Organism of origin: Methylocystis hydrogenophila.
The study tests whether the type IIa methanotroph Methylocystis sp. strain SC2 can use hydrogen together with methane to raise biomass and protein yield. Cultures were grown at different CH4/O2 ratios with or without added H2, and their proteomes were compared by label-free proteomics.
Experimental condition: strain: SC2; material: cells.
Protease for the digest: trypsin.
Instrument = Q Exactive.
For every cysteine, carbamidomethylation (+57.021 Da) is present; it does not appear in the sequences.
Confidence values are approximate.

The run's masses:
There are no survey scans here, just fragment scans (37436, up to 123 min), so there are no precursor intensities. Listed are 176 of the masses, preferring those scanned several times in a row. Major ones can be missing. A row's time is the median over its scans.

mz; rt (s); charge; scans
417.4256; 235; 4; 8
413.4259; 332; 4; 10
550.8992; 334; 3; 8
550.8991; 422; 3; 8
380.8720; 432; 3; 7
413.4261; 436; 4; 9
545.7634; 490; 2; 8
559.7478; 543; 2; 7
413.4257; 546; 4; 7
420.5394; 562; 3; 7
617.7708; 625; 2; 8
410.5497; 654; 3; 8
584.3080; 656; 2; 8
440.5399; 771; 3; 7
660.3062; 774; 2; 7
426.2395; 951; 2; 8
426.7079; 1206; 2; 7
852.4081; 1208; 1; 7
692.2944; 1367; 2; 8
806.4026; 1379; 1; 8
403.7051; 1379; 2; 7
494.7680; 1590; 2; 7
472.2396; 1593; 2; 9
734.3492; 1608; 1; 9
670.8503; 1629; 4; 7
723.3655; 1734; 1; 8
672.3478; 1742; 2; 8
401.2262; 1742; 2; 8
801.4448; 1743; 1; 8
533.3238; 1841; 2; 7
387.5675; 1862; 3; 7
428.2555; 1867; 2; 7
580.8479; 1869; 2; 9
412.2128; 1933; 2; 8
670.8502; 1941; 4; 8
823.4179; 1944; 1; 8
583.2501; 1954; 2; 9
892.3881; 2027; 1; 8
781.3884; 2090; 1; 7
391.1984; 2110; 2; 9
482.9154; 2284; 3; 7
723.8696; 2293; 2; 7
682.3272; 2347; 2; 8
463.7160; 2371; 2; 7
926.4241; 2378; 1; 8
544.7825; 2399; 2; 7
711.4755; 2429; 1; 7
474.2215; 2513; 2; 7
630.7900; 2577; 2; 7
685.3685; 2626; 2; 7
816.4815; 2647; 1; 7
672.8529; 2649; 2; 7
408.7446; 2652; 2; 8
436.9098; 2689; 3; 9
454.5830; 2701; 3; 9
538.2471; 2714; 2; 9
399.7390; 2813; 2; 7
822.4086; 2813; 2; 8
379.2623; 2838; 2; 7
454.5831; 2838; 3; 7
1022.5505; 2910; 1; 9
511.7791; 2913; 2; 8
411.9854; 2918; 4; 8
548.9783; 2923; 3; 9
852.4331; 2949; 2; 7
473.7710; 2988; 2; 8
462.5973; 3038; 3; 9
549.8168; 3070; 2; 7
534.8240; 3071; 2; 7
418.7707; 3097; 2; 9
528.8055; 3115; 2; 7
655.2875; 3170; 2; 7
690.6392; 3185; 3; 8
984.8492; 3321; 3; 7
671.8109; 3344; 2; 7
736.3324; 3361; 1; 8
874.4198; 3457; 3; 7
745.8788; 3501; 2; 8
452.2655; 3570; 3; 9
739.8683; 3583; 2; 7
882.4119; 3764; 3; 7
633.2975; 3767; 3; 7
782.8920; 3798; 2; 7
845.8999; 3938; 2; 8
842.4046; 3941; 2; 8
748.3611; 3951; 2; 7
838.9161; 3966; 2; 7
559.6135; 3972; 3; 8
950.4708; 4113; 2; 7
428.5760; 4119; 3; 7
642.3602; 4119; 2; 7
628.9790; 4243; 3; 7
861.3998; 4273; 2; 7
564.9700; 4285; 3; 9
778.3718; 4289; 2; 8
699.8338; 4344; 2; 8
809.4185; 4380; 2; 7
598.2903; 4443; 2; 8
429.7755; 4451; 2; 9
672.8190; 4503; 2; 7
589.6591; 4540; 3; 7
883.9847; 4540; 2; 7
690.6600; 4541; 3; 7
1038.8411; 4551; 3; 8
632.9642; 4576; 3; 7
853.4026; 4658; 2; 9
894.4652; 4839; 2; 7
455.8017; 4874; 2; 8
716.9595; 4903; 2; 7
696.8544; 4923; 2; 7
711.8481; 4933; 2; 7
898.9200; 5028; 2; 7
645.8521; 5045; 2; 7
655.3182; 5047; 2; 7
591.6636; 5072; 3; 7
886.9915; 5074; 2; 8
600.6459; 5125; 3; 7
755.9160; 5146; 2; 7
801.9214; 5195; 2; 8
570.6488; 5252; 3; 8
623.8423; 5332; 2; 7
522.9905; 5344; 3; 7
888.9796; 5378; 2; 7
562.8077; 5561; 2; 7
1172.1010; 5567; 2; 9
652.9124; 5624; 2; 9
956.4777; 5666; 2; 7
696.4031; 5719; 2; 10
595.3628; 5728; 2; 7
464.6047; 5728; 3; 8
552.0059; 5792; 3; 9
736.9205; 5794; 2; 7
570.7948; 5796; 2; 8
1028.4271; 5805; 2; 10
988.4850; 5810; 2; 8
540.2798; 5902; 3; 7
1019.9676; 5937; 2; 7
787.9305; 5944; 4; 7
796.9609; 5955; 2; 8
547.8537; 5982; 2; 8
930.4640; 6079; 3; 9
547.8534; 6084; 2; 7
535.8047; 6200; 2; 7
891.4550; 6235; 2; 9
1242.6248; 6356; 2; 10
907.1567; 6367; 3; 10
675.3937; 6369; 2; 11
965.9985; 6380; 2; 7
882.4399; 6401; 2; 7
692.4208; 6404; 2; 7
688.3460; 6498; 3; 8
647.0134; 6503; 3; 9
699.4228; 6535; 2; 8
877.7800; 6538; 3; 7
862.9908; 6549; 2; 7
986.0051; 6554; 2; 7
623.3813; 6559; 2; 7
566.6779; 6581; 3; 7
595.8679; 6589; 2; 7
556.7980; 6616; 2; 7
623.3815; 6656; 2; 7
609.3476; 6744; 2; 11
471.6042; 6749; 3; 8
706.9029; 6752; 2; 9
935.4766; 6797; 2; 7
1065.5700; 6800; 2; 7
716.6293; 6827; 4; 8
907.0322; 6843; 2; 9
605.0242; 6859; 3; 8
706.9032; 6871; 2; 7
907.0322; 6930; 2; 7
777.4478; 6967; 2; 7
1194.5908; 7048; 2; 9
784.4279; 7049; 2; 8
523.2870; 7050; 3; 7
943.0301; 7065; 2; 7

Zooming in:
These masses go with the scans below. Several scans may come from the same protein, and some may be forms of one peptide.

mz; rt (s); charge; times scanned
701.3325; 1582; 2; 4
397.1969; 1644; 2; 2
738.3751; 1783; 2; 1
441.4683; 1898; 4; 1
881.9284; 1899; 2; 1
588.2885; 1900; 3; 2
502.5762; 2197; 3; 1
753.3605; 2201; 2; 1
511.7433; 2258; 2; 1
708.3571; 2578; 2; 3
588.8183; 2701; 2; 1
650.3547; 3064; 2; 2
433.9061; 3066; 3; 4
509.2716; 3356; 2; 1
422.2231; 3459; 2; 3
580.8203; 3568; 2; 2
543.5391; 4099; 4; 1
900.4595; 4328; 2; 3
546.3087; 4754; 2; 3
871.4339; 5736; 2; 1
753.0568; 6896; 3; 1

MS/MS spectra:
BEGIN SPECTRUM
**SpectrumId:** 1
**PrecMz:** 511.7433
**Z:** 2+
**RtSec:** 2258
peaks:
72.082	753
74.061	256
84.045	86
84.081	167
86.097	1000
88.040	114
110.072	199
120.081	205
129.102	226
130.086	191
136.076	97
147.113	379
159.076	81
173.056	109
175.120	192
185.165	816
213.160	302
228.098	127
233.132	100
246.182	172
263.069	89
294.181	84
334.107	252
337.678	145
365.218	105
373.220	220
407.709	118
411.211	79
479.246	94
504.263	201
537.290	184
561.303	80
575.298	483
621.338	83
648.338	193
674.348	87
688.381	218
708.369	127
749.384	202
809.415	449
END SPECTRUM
Likeliest peptide: no reliable match

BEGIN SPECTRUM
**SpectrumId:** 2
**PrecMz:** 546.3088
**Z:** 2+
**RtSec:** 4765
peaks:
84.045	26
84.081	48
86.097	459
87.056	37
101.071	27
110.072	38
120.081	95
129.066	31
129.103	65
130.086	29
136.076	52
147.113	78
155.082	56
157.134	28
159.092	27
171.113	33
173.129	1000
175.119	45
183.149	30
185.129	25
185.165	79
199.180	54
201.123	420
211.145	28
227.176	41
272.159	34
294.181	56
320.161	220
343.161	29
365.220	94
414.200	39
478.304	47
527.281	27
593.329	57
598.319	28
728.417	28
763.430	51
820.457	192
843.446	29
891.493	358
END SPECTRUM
Likeliest peptide: SLAGGLDIAFK 99%
Protein: K(+)-insensitive pyrophosphate-energized proton pump (hppA, A0ABX6EN50, Methylocystis rosea)
Fragment annotation: 84.08: immonium K-NH3, 86.10: immonium L/I, 101.07: AG-CO internal, 120.08: immonium F, 129.07: AG internal, 129.10: y1-H2O, 130.09: y1-NH3, 147.11: y1, 157.13: LA-CO internal, 171.11: GL internal, 173.13: a2, 185.13: LA internal, 201.12: b2, 272.16: b3, 294.18: y2, 343.16: GGLD internal, 365.22: y3, 478.30: y4, 593.33: y5, 763.43: y7, 820.46: y8, 891.49: y9

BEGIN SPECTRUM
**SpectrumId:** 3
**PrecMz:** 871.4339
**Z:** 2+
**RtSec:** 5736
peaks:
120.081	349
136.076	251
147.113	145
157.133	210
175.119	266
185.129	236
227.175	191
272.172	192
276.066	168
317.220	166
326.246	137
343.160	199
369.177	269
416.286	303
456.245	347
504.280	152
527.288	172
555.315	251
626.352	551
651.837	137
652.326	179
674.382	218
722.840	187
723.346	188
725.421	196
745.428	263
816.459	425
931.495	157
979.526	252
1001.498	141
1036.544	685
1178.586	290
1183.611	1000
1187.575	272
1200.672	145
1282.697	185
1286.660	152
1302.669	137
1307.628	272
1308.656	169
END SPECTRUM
Likeliest peptide: ALDCVFGYAAGIDLTR 99%
Protein: Fumarylacetoacetate hydrolase family protein (F7D13_10195, A0ABX6EII2, Methylocystis rosea)
Fragment annotation: 120.08: immonium F, 136.08: immonium Y, 157.13: a2, 175.12: y1, 185.13: b2, 276.07: DC internal, 504.28: y4, 674.38: y6, 745.43: y7, 816.46: y8, 979.53: y9, 1036.54: y10, 1183.61: y11, 1282.70: y12

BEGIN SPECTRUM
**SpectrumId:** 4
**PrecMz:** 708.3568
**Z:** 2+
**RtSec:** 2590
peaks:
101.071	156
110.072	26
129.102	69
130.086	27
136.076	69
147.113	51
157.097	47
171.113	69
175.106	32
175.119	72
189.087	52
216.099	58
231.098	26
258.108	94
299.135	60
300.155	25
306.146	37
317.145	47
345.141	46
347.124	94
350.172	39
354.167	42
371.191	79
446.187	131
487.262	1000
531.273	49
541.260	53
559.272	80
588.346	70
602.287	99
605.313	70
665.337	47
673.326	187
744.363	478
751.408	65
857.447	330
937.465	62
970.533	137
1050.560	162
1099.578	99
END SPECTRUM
Likeliest peptide: TSQELLAADPGSAR 99%
Protein: K(+)-insensitive pyrophosphate-energized proton pump (hppA, A0ABX6EN50, Methylocystis rosea)
Fragment annotation: 101.07: immonium Q, 175.12: y1, 189.09: b2, 216.10: SQ internal, 258.11: QE internal, 299.14: b3-H2O, 317.15: b3, 345.14: SQE internal, 371.19: QEL internal, 446.19: b4, 487.26: y5, 531.27: a5, 541.26: b5-H2O, 559.27: b5, 602.29: y6, 605.31: y12-H2O++, 673.33: y7, 744.36: y8, 857.45: y9, 970.53: y10, 1099.58: y11

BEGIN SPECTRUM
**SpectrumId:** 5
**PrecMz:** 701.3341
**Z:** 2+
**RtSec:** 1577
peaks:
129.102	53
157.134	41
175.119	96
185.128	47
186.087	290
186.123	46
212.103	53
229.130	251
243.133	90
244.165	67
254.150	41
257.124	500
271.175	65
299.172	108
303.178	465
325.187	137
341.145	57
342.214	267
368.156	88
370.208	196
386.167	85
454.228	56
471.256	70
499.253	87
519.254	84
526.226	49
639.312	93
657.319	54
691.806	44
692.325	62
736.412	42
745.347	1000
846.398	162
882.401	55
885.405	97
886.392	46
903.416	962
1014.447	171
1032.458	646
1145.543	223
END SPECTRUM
Likeliest peptide: no reliable match

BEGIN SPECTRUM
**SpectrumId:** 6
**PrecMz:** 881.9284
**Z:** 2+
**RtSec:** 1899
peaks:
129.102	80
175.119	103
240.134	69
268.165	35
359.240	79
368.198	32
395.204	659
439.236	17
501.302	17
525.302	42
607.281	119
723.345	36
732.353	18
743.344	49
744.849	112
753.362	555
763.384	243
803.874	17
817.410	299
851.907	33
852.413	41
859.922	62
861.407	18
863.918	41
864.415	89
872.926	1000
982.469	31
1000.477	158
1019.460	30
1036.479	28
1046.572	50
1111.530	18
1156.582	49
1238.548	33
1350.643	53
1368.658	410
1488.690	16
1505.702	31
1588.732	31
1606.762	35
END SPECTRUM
Likeliest peptide: EKPGIMAGTDRPDYGR 99%
Protein: K(+)-insensitive pyrophosphate-energized proton pump (hppA, A0ABX6EN50, Methylocystis rosea)
Fragment annotation: 175.12: y1, 240.13: b2-H2O, 268.17: PGI internal, 395.20: y3, 525.30: b5, 607.28: y5, 744.85: y14-NH3++, 753.36: y14++, 763.38: y6, 817.41: y15++, 872.93: precursor-H2O++, 982.47: b10-H2O, 1000.48: b10, 1019.46: y9-NH3, 1036.48: y9, 1156.58: b11, 1238.55: y11, 1350.64: b13-H2O, 1368.66: b13, 1488.69: y14-NH3, 1588.73: b15

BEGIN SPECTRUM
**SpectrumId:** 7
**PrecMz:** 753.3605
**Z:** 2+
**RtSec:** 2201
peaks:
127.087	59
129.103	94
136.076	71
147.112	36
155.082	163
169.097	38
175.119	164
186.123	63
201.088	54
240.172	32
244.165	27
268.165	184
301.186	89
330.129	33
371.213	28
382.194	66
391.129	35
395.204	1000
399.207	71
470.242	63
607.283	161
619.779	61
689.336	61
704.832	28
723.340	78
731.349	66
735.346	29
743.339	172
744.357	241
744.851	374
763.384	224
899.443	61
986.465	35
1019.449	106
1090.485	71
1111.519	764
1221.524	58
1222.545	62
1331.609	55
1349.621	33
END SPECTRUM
Compared with scan 6, the neutral mass is about 257.14 Da lighter. The peaks in common include that scan's y1, y3, y5 and y6. Moved by the same mass: that scan's b5 to 268.17 (b3 here), b10 to 743.34 (b8 here), b11 to 899.44 (b9 here), b13 to 1111.52 (b11 here), b15 to 1331.61 (b13 here).
Likeliest peptide: PGIMAGTDRPDYGR 99%
Protein: K(+)-insensitive pyrophosphate-energized proton pump (hppA, A0ABX6EN50, Methylocystis rosea)
Fragment annotation: 127.09: a2, 136.08: immonium Y, 155.08: b2, 175.12: y1, 240.17: a3, 268.17: b3, 371.21: a4, 395.20: y3, 399.21: b4, 470.24: b5, 607.28: y5, 619.78: y11++, 704.83: y13++, 743.34: b8, 744.36: precursor-H2O++, 744.85: precursor-NH3++, 763.38: y6, 899.44: b9, 1019.45: y9-NH3, 1090.49: y10-NH3, 1111.52: b11, 1221.52: y11-NH3, 1331.61: b13

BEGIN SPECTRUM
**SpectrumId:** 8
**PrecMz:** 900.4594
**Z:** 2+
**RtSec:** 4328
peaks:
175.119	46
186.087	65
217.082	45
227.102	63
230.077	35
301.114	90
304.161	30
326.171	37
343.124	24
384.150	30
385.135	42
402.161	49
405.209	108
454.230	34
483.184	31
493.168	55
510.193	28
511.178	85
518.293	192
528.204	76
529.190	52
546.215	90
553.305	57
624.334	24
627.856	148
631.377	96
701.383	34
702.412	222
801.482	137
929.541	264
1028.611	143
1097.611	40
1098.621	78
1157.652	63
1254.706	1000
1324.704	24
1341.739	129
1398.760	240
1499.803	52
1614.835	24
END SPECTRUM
Likeliest peptide: ANDTGSPEVQVAILTER 99%
Protein: Small ribosomal subunit protein uS15 (rpsO, A0A3G8M2U6, Methylocystis rosea)
Fragment annotation: 175.12: y1, 186.09: b2, 217.08: DT internal, 227.10: PE internal, 230.08: ND internal, 301.11: b3, 304.16: y2, 326.17: PEV internal, 384.15: b4-H2O, 385.14: b4-NH3, 402.16: b4, 405.21: y3, 454.23: PEVQ internal, 518.29: y4, 528.20: b6-H2O, 529.19: b6-NH3, 546.22: b6, 624.33: PEVQVA internal, 627.86: y11++, 631.38: y5, 702.41: y6, 801.48: y7, 929.54: y8, 1028.61: y9, 1157.65: y10, 1254.71: y11, 1324.70: y12-NH3, 1341.74: y12, 1398.76: y13, 1499.80: y14, 1614.84: y15

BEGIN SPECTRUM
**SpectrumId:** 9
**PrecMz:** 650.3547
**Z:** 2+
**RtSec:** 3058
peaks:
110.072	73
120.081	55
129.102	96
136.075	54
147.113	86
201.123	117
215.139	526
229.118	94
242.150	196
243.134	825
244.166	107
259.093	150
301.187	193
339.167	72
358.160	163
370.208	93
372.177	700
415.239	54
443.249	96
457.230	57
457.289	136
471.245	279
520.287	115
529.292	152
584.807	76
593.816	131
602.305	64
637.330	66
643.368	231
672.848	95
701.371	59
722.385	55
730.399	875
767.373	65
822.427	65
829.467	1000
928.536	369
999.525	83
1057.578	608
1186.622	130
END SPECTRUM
Likeliest peptide: IEEVVSWRPGK 99%
Protein: 4a-hydroxytetrahydrobiopterin dehydratase (EHO51_01960, A0A3G8M384, Methylocystis rosea)
Fragment annotation: 129.10: y1-H2O, 147.11: y1, 201.12: EV-CO internal, 215.14: a2, 229.12: EV internal, 243.13: b2, 259.09: EE internal, 301.19: y3, 358.16: EEV internal, 372.18: b3, 415.24: y7++, 443.25: a4, 457.23: EEVV internal, 457.29: y4, 471.25: b4, 520.29: y9-H2O++, 529.29: y9++, 584.81: y10-H2O++, 593.82: y10++, 643.37: y5, 730.40: y6, 829.47: y7, 928.54: y8, 999.53: b8, 1057.58: y9, 1186.62: y10

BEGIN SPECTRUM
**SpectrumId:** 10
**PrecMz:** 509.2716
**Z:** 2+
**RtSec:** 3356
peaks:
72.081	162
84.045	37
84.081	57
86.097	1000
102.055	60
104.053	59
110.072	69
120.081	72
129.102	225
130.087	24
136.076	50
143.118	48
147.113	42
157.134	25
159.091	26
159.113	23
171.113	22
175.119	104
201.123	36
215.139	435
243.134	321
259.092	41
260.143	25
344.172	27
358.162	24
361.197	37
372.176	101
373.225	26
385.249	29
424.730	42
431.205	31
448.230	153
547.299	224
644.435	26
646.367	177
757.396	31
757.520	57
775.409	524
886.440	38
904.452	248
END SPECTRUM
Against scan 9, the neutral mass is about 282.17 Da lighter. Shared peaks include scan 9's b2 and b3. Shifted by that mass: that scan's y4 to 175.12 (y1 here), y5 to 361.20 (y2 here), y6 to 448.23 (y3 here), y7 to 547.30 (y4 here), y8 to 646.37 (y5 here).
Likeliest peptide: IEEVVSWR 99%
Protein: 4a-hydroxytetrahydrobiopterin dehydratase (EHO51_01960, A0A3G8M384, Methylocystis rosea)
Fragment annotation: 72.08: immonium V, 84.05: immonium E-H2O, 86.10: immonium L/I, 102.06: immonium E, 159.09: immonium W, 175.12: y1, 215.14: a2, 243.13: b2, 259.09: EE internal, 344.17: y2-NH3, 358.16: EEV internal, 361.20: y2, 372.18: b3, 431.21: y3-NH3, 448.23: y3, 547.30: y4, 646.37: y5, 757.40: y6-H2O, 775.41: y6, 886.44: y7-H2O, 904.45: y7

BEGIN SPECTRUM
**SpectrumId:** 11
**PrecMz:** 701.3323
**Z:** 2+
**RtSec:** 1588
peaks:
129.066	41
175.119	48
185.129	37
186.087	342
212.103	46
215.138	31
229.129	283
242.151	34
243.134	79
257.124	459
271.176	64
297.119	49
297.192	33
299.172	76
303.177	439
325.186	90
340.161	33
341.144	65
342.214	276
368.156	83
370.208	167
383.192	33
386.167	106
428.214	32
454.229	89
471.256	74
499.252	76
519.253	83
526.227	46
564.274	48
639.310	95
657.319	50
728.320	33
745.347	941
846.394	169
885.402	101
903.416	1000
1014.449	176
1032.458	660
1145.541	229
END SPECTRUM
Likeliest peptide: none found

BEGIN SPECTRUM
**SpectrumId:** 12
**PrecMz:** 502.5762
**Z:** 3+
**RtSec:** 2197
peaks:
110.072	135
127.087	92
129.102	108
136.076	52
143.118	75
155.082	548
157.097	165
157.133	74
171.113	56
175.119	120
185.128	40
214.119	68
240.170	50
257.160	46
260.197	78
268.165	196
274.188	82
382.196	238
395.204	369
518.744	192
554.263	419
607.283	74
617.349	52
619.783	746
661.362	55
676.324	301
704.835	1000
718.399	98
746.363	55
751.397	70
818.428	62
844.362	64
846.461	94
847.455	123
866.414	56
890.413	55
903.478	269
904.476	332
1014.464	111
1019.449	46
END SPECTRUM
Same neutral mass as scan 7, at another charge and at about the same time. Shared peaks include scan 7's b2, b3, y1, y3, y5, y11++ and y13++.
Likeliest peptide: PGIMAGTDRPDYGR 99%
Protein: K(+)-insensitive pyrophosphate-energized proton pump (hppA, A0ABX6EN50, Methylocystis rosea)
Fragment annotation: 127.09: a2, 136.08: immonium Y, 143.12: GI-CO internal, 155.08: b2, 171.11: GI internal, 175.12: y1, 240.17: a3, 268.17: b3, 382.20: y6++, 395.20: y3, 518.74: y9++, 554.26: y10++, 607.28: y5, 619.78: y11++, 676.32: y12++, 704.84: y13++, 746.36: y6-NH3, 1019.45: y9-NH3

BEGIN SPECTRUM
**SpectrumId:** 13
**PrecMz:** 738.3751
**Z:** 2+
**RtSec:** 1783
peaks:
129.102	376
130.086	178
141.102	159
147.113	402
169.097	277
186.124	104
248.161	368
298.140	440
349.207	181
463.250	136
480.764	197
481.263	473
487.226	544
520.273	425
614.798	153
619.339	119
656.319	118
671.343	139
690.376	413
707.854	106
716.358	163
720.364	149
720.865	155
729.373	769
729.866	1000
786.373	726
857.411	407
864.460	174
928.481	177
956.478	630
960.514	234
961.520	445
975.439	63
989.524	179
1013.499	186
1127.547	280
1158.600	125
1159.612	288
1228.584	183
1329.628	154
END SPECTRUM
Likeliest peptide: RNTDALDAVGNTTK 99%
Protein: K(+)-insensitive pyrophosphate-energized proton pump (hppA, A0ABX6EN50, Methylocystis rosea)
Fragment annotation: 129.10: y1-H2O, 130.09: y1-NH3, 147.11: y1, 248.16: y2, 349.21: y3, 463.25: y4, 487.23: b4, 520.27: y5, 614.80: b12++, 619.34: y6, 656.32: b13-H2O++, 671.34: b6, 690.38: y7, 729.37: precursor-H2O++, 729.87: precursor-NH3++, 786.37: b7, 857.41: b8, 928.48: a9, 956.48: b9, 989.52: y10, 1013.50: b10, 1127.55: b11, 1228.58: b12, 1329.63: b13

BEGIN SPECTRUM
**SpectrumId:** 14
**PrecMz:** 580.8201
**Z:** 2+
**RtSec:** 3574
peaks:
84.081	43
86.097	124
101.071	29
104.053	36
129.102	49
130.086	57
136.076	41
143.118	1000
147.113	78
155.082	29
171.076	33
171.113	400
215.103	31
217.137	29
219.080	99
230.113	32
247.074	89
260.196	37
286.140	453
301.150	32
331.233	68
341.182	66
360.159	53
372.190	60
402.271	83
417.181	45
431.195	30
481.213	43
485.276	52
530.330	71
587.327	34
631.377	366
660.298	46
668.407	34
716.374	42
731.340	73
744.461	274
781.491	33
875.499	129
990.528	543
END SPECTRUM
Likeliest peptide: AVDMLTQAAIK 99%
Protein: K(+)-insensitive pyrophosphate-energized proton pump (hppA, A0ABX6EN50, Methylocystis rosea)
Fragment annotation: 84.08: immonium K-NH3, 86.10: immonium L/I, 101.07: immonium Q, 104.05: immonium M, 129.10: y1-H2O, 130.09: y1-NH3, 143.12: a2, 147.11: y1, 171.11: b2, 215.10: VD internal, 219.08: DM-CO internal, 230.11: TQ internal, 247.07: DM internal, 260.20: y2, 286.14: b3, 301.15: TQA internal, 331.23: y3, 360.16: DML internal, 372.19: TQAA internal, 402.27: y4, 417.18: b4, 530.33: y5, 631.38: y6, 744.46: y7, 875.50: y8, 990.53: y9

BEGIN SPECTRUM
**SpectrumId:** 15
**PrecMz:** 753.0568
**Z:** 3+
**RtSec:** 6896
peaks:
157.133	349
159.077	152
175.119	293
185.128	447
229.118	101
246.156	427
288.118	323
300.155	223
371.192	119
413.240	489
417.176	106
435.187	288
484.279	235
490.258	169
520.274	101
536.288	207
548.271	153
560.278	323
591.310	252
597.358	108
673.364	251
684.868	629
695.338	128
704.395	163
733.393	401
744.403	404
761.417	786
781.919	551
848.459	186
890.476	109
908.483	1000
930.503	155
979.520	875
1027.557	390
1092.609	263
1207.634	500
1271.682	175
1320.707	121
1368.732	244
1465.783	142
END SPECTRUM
Likeliest peptide: SAEFIFPPPPFPSVAIAQDAR 99%
Protein: Fumarylacetoacetate hydrolase family protein (F7D13_10195, A0ABX6EII2, Methylocystis rosea)
Fragment annotation: 159.08: b2, 175.12: y1, 246.16: y2, 288.12: b3, 417.18: b4-H2O, 435.19: b4, 520.27: a5, 536.29: PPPPF internal, 548.27: b5, 560.28: y5, 673.36: y6, 684.87: y13++, 695.34: b6, 733.39: y14++, 744.40: y7, 781.92: y15++, 930.50: y9, 1027.56: y10, 1271.68: y12, 1368.73: y13, 1465.78: y14
Likely interfering peptide: ALIDLAFGITSLDR/2 at m/z 752.92, with 185.13: b2, 413.24: b4, 591.31: y5, 597.36: b6, 704.40: y6, 761.42: y7, 908.48: y8, 979.52: y9, 1092.61: y10, 1207.63: y11

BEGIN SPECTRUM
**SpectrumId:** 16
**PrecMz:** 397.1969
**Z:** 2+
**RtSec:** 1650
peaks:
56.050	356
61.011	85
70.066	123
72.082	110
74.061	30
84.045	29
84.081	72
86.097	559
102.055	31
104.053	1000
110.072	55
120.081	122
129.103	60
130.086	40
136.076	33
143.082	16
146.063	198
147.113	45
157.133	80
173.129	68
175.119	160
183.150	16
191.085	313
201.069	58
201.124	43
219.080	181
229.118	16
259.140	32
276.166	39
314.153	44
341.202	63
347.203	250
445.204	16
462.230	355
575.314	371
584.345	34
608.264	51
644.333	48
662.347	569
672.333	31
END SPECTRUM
Likeliest peptide: MSISAER 75% or anything else 25%
Protein: Small ribosomal subunit protein uS15 (rpsO, A0A3G8M2U6, Methylocystis rosea), if the peptide is right
Fragment annotation: 84.05: immonium E-H2O, 86.10: immonium L/I, 102.06: immonium E, 104.05: immonium M, 173.13: SI-CO internal, 175.12: y1, 191.09: a2, 201.07: b2-H2O, 201.12: SI internal, 219.08: b2, 314.15: b3-H2O, 445.20: y4-NH3, 462.23: y4, 575.31: y5, 644.33: y6-H2O, 662.35: y6

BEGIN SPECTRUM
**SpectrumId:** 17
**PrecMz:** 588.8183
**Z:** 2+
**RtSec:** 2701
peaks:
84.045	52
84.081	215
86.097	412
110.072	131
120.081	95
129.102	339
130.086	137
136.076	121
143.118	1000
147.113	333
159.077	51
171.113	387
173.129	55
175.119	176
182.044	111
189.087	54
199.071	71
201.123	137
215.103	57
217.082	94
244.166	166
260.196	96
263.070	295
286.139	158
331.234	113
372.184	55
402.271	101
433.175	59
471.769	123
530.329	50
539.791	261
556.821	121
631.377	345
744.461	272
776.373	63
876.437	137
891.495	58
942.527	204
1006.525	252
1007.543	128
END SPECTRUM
Relative to scan 14, this peptide measures about 16.00 Da heavier. The peaks in common include that scan's b3, y1, y2, y3, y4, y5, y6 and y7. Moved by the same mass: scan 14's b4 to 433.18, y8 to 891.50, y9 to 1006.53.
Likeliest peptide: AVDM(ox)LTQAAIK 99%
Protein: K(+)-insensitive pyrophosphate-energized proton pump (hppA, A0ABX6EN50, Methylocystis rosea)
Fragment annotation: 84.05: immonium Q-NH3, 84.08: immonium K-NH3, 86.10: immonium L/I, 129.10: y1-H2O, 130.09: y1-NH3, 143.12: a2, 147.11: y1, 171.11: b2, 215.10: VD internal, 260.20: y2, 263.07: DM(ox) internal, 286.14: b3, 331.23: y3, 402.27: y4, 433.18: b4, 530.33: y5, 556.82: precursor-CH4SO++, 631.38: y6, 744.46: y7, 891.50: y8, 942.53: y9-CH4SO, 1006.53: y9

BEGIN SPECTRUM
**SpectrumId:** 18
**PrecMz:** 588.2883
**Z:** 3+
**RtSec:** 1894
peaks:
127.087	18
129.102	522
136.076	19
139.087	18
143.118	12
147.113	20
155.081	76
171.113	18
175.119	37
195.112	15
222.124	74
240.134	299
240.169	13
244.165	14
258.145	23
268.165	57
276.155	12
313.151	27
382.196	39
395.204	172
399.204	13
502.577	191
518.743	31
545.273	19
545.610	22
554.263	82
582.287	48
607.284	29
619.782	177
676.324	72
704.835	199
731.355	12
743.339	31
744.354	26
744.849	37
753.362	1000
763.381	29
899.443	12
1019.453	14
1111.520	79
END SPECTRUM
Same neutral mass as scan 6, in a different charge state and at about the same time. Shared peaks include scan 6's y1, y3, y5, y6 and y14++.
Likeliest peptide: EKPGIMAGTDRPDYGR 99%
Protein: K(+)-insensitive pyrophosphate-energized proton pump (hppA, A0ABX6EN50, Methylocystis rosea)
Fragment annotation: 127.09: PG-CO internal, 136.08: immonium Y, 143.12: GI-CO internal, 155.08: PG internal, 171.11: GI internal, 175.12: y1, 240.13: b2-H2O, 258.15: b2, 268.17: PGI internal, 382.20: y6++, 395.20: y3, 399.20: PGIM internal, 502.58: y14+++, 518.74: y9++, 545.27: y15+++, 545.61: y15+++ isotope, 554.26: y10++, 582.29: precursor-H2O+++, 607.28: y5, 619.78: y11++, 676.32: y12++, 704.84: y13++, 744.35: y14-H2O++, 744.85: y14-NH3++, 753.36: y14++, 763.38: y6, 1019.45: y9-NH3

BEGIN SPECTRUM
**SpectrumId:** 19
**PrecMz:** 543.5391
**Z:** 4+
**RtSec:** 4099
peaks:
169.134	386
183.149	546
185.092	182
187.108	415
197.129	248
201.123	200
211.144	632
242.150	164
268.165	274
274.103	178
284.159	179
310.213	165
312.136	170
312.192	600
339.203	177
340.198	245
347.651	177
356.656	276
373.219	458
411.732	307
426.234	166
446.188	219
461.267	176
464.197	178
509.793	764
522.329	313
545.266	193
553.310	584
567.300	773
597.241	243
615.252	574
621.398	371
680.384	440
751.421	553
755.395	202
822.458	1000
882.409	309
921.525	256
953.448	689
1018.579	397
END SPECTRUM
Likeliest peptide: GFDHSAPIGAISPVAAIGHPTR 99%
Protein: Fumarylacetoacetate hydrolase family protein (F7D13_10195, A0ABX6EII2, Methylocystis rosea)
Fragment annotation: 169.13: PV-CO internal, 183.15: PI-CO internal, 185.09: SP internal, 197.13: PV internal, 201.12: IS internal, 211.14: PI internal, 242.15: IGA internal, 268.17: PIG internal, 284.16: SPV internal, 339.20: APIG internal, 340.20: y10+++, 347.65: b7-H2O++, 356.66: b7++, 373.22: y3, 411.73: y8++, 461.27: y9++, 509.79: y10++, 553.31: y11++, 567.30: y5, 597.24: b6-H2O, 615.25: b6, 680.38: y6, 751.42: y7, 822.46: y8, 882.41: b9, 921.53: y9, 953.45: b10, 1018.58: y10

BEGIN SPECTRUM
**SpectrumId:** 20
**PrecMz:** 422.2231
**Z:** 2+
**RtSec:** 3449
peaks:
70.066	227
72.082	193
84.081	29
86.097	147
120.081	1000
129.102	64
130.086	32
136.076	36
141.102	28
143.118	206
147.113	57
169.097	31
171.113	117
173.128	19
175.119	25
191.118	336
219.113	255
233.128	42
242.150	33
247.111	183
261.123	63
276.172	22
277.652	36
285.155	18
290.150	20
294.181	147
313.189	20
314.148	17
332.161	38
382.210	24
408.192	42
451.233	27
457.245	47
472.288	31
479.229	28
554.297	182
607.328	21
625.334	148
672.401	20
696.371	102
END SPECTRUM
Likeliest peptide: FAAPYFK 99%
Protein: a variant or close relative of K(+)-insensitive pyrophosphate-energized proton pump (hppA, A0ABX6EN50, Methylocystis rosea)
Fragment annotation: 70.07: immonium P, 84.08: immonium K-NH3, 120.08: immonium F, 129.10: y1-H2O, 130.09: y1-NH3, 136.08: immonium Y, 141.10: AP-CO internal, 147.11: y1, 169.10: AP internal, 191.12: a2, 219.11: b2, 233.13: PY-CO internal, 261.12: PY internal, 276.17: y2-H2O, 277.65: y4++, 290.15: b3, 294.18: y2, 332.16: APY internal, 408.19: PYF internal, 457.25: y3, 479.23: APYF internal, 554.30: y4, 625.33: y5, 696.37: y6

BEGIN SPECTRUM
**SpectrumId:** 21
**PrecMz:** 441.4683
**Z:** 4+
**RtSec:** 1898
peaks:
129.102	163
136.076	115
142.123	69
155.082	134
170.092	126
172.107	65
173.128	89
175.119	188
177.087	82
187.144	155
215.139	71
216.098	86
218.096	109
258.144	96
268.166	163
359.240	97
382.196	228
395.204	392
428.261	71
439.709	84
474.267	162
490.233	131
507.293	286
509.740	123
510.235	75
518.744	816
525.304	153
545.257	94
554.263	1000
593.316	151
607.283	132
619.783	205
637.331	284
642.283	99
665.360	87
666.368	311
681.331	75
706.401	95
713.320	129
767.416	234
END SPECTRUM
Same neutral mass as scan 18, at another charge and at about the same time. Shared peaks include scan 18's b2, y1, y3, y5, y6++, y9++, y10++ and y11++.
Likeliest peptide: EKPGIMAGTDRPDYGR 99%
Protein: K(+)-insensitive pyrophosphate-energized proton pump (hppA, A0ABX6EN50, Methylocystis rosea)
Fragment annotation: 136.08: immonium Y, 155.08: PG internal, 175.12: y1, 258.14: b2, 268.17: PGI internal, 382.20: y6++, 395.20: y3, 439.71: y7++, 490.23: y8++, 507.29: b5-H2O, 509.74: y9-H2O++, 510.24: y4, 518.74: y9++, 525.30: b5, 545.26: y10-H2O++, 554.26: y10++, 607.28: y5, 619.78: y11++

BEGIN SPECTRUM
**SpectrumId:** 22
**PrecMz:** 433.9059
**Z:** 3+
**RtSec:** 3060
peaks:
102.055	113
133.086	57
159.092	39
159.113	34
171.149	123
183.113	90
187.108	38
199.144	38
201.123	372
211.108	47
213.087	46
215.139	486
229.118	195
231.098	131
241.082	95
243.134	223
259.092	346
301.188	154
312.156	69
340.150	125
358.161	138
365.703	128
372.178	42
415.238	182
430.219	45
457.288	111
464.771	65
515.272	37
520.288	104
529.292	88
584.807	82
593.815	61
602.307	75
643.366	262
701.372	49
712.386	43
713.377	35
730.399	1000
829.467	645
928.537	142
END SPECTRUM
Same neutral mass as scan 9, in a different charge state and at about the same time. The peaks in common include that scan's y4, y5, y6, y7, y7++, y8, y9++ and y10++.
Likeliest peptide: IEEVVSWRPGK 99%
Protein: 4a-hydroxytetrahydrobiopterin dehydratase (EHO51_01960, A0A3G8M384, Methylocystis rosea)
Fragment annotation: 102.06: immonium E, 159.09: immonium W, 171.15: VV-CO internal, 187.11: y2-NH3, 199.14: VV internal, 201.12: EV-CO internal, 211.11: EV-H2O internal, 215.14: a2, 229.12: EV internal, 231.10: EE-CO internal, 241.08: EE-H2O internal, 243.13: b2, 259.09: EE internal, 301.19: y3, 340.15: EEV-H2O internal, 358.16: EEV internal, 365.70: y6++, 372.18: b3, 415.24: y7++, 430.22: SWR internal, 457.29: y4, 464.77: y8++, 520.29: y9-H2O++, 529.29: y9++, 584.81: y10-H2O++, 593.82: y10++, 643.37: y5, 712.39: y6-H2O, 713.38: y6-NH3, 730.40: y6, 829.47: y7, 928.54: y8

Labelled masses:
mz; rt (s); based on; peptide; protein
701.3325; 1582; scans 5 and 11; unlabelled; -
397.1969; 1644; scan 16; MSISAER (uncertain); rpsO, if the peptide is right
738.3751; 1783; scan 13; RNTDALDAVGNTTK; hppA
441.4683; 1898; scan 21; EKPGIMAGTDRPDYGR; hppA
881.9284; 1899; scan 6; EKPGIMAGTDRPDYGR; hppA
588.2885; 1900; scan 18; EKPGIMAGTDRPDYGR; hppA
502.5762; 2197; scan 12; PGIMAGTDRPDYGR; hppA
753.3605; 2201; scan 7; PGIMAGTDRPDYGR; hppA
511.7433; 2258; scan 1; unlabelled; -
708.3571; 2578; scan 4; TSQELLAADPGSAR; hppA
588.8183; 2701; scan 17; AVDM(ox)LTQAAIK; hppA
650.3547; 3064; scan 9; IEEVVSWRPGK; 4a-hydroxytetrahydrobiopterin dehydratase (A0A3G8M384)
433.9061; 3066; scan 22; IEEVVSWRPGK; 4a-hydroxytetrahydrobiopterin dehydratase (A0A3G8M384)
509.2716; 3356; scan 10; IEEVVSWR; 4a-hydroxytetrahydrobiopterin dehydratase (A0A3G8M384)
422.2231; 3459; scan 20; FAAPYFK; a variant or close relative of hppA
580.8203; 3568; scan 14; AVDMLTQAAIK; hppA
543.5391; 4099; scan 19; GFDHSAPIGAISPVAAIGHPTR; Fumarylacetoacetate hydrolase family protein (A0ABX6EII2)
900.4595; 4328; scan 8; ANDTGSPEVQVAILTER; rpsO
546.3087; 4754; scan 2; SLAGGLDIAFK; hppA
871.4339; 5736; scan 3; ALDCVFGYAAGIDLTR; Fumarylacetoacetate hydrolase family protein (A0ABX6EII2)
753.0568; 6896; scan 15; SAEFIFPPPPFPSVAIAQDAR; Fumarylacetoacetate hydrolase family protein (A0ABX6EII2)

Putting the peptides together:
- Scans 2, 4, 6, 7, 12, 13, 14, 17, 18, 20 and 21: 7 peptides of K(+)-insensitive pyrophosphate-energized proton pump (hppA, A0ABX6EN50, Methylocystis rosea) or of its close relatives.
- Scans 3, 15 and 19: 3 peptides of Fumarylacetoacetate hydrolase family protein (F7D13_10195, A0ABX6EII2, Methylocystis rosea). These scans cover residues 2-22, 104-119 and 138-159 of its 235 residues.
- Scans 9, 10 and 22: 2 peptides of 4a-hydroxytetrahydrobiopterin dehydratase (EHO51_01960, A0A3G8M384, Methylocystis rosea). These scans cover residues 93-103 of its 125 residues.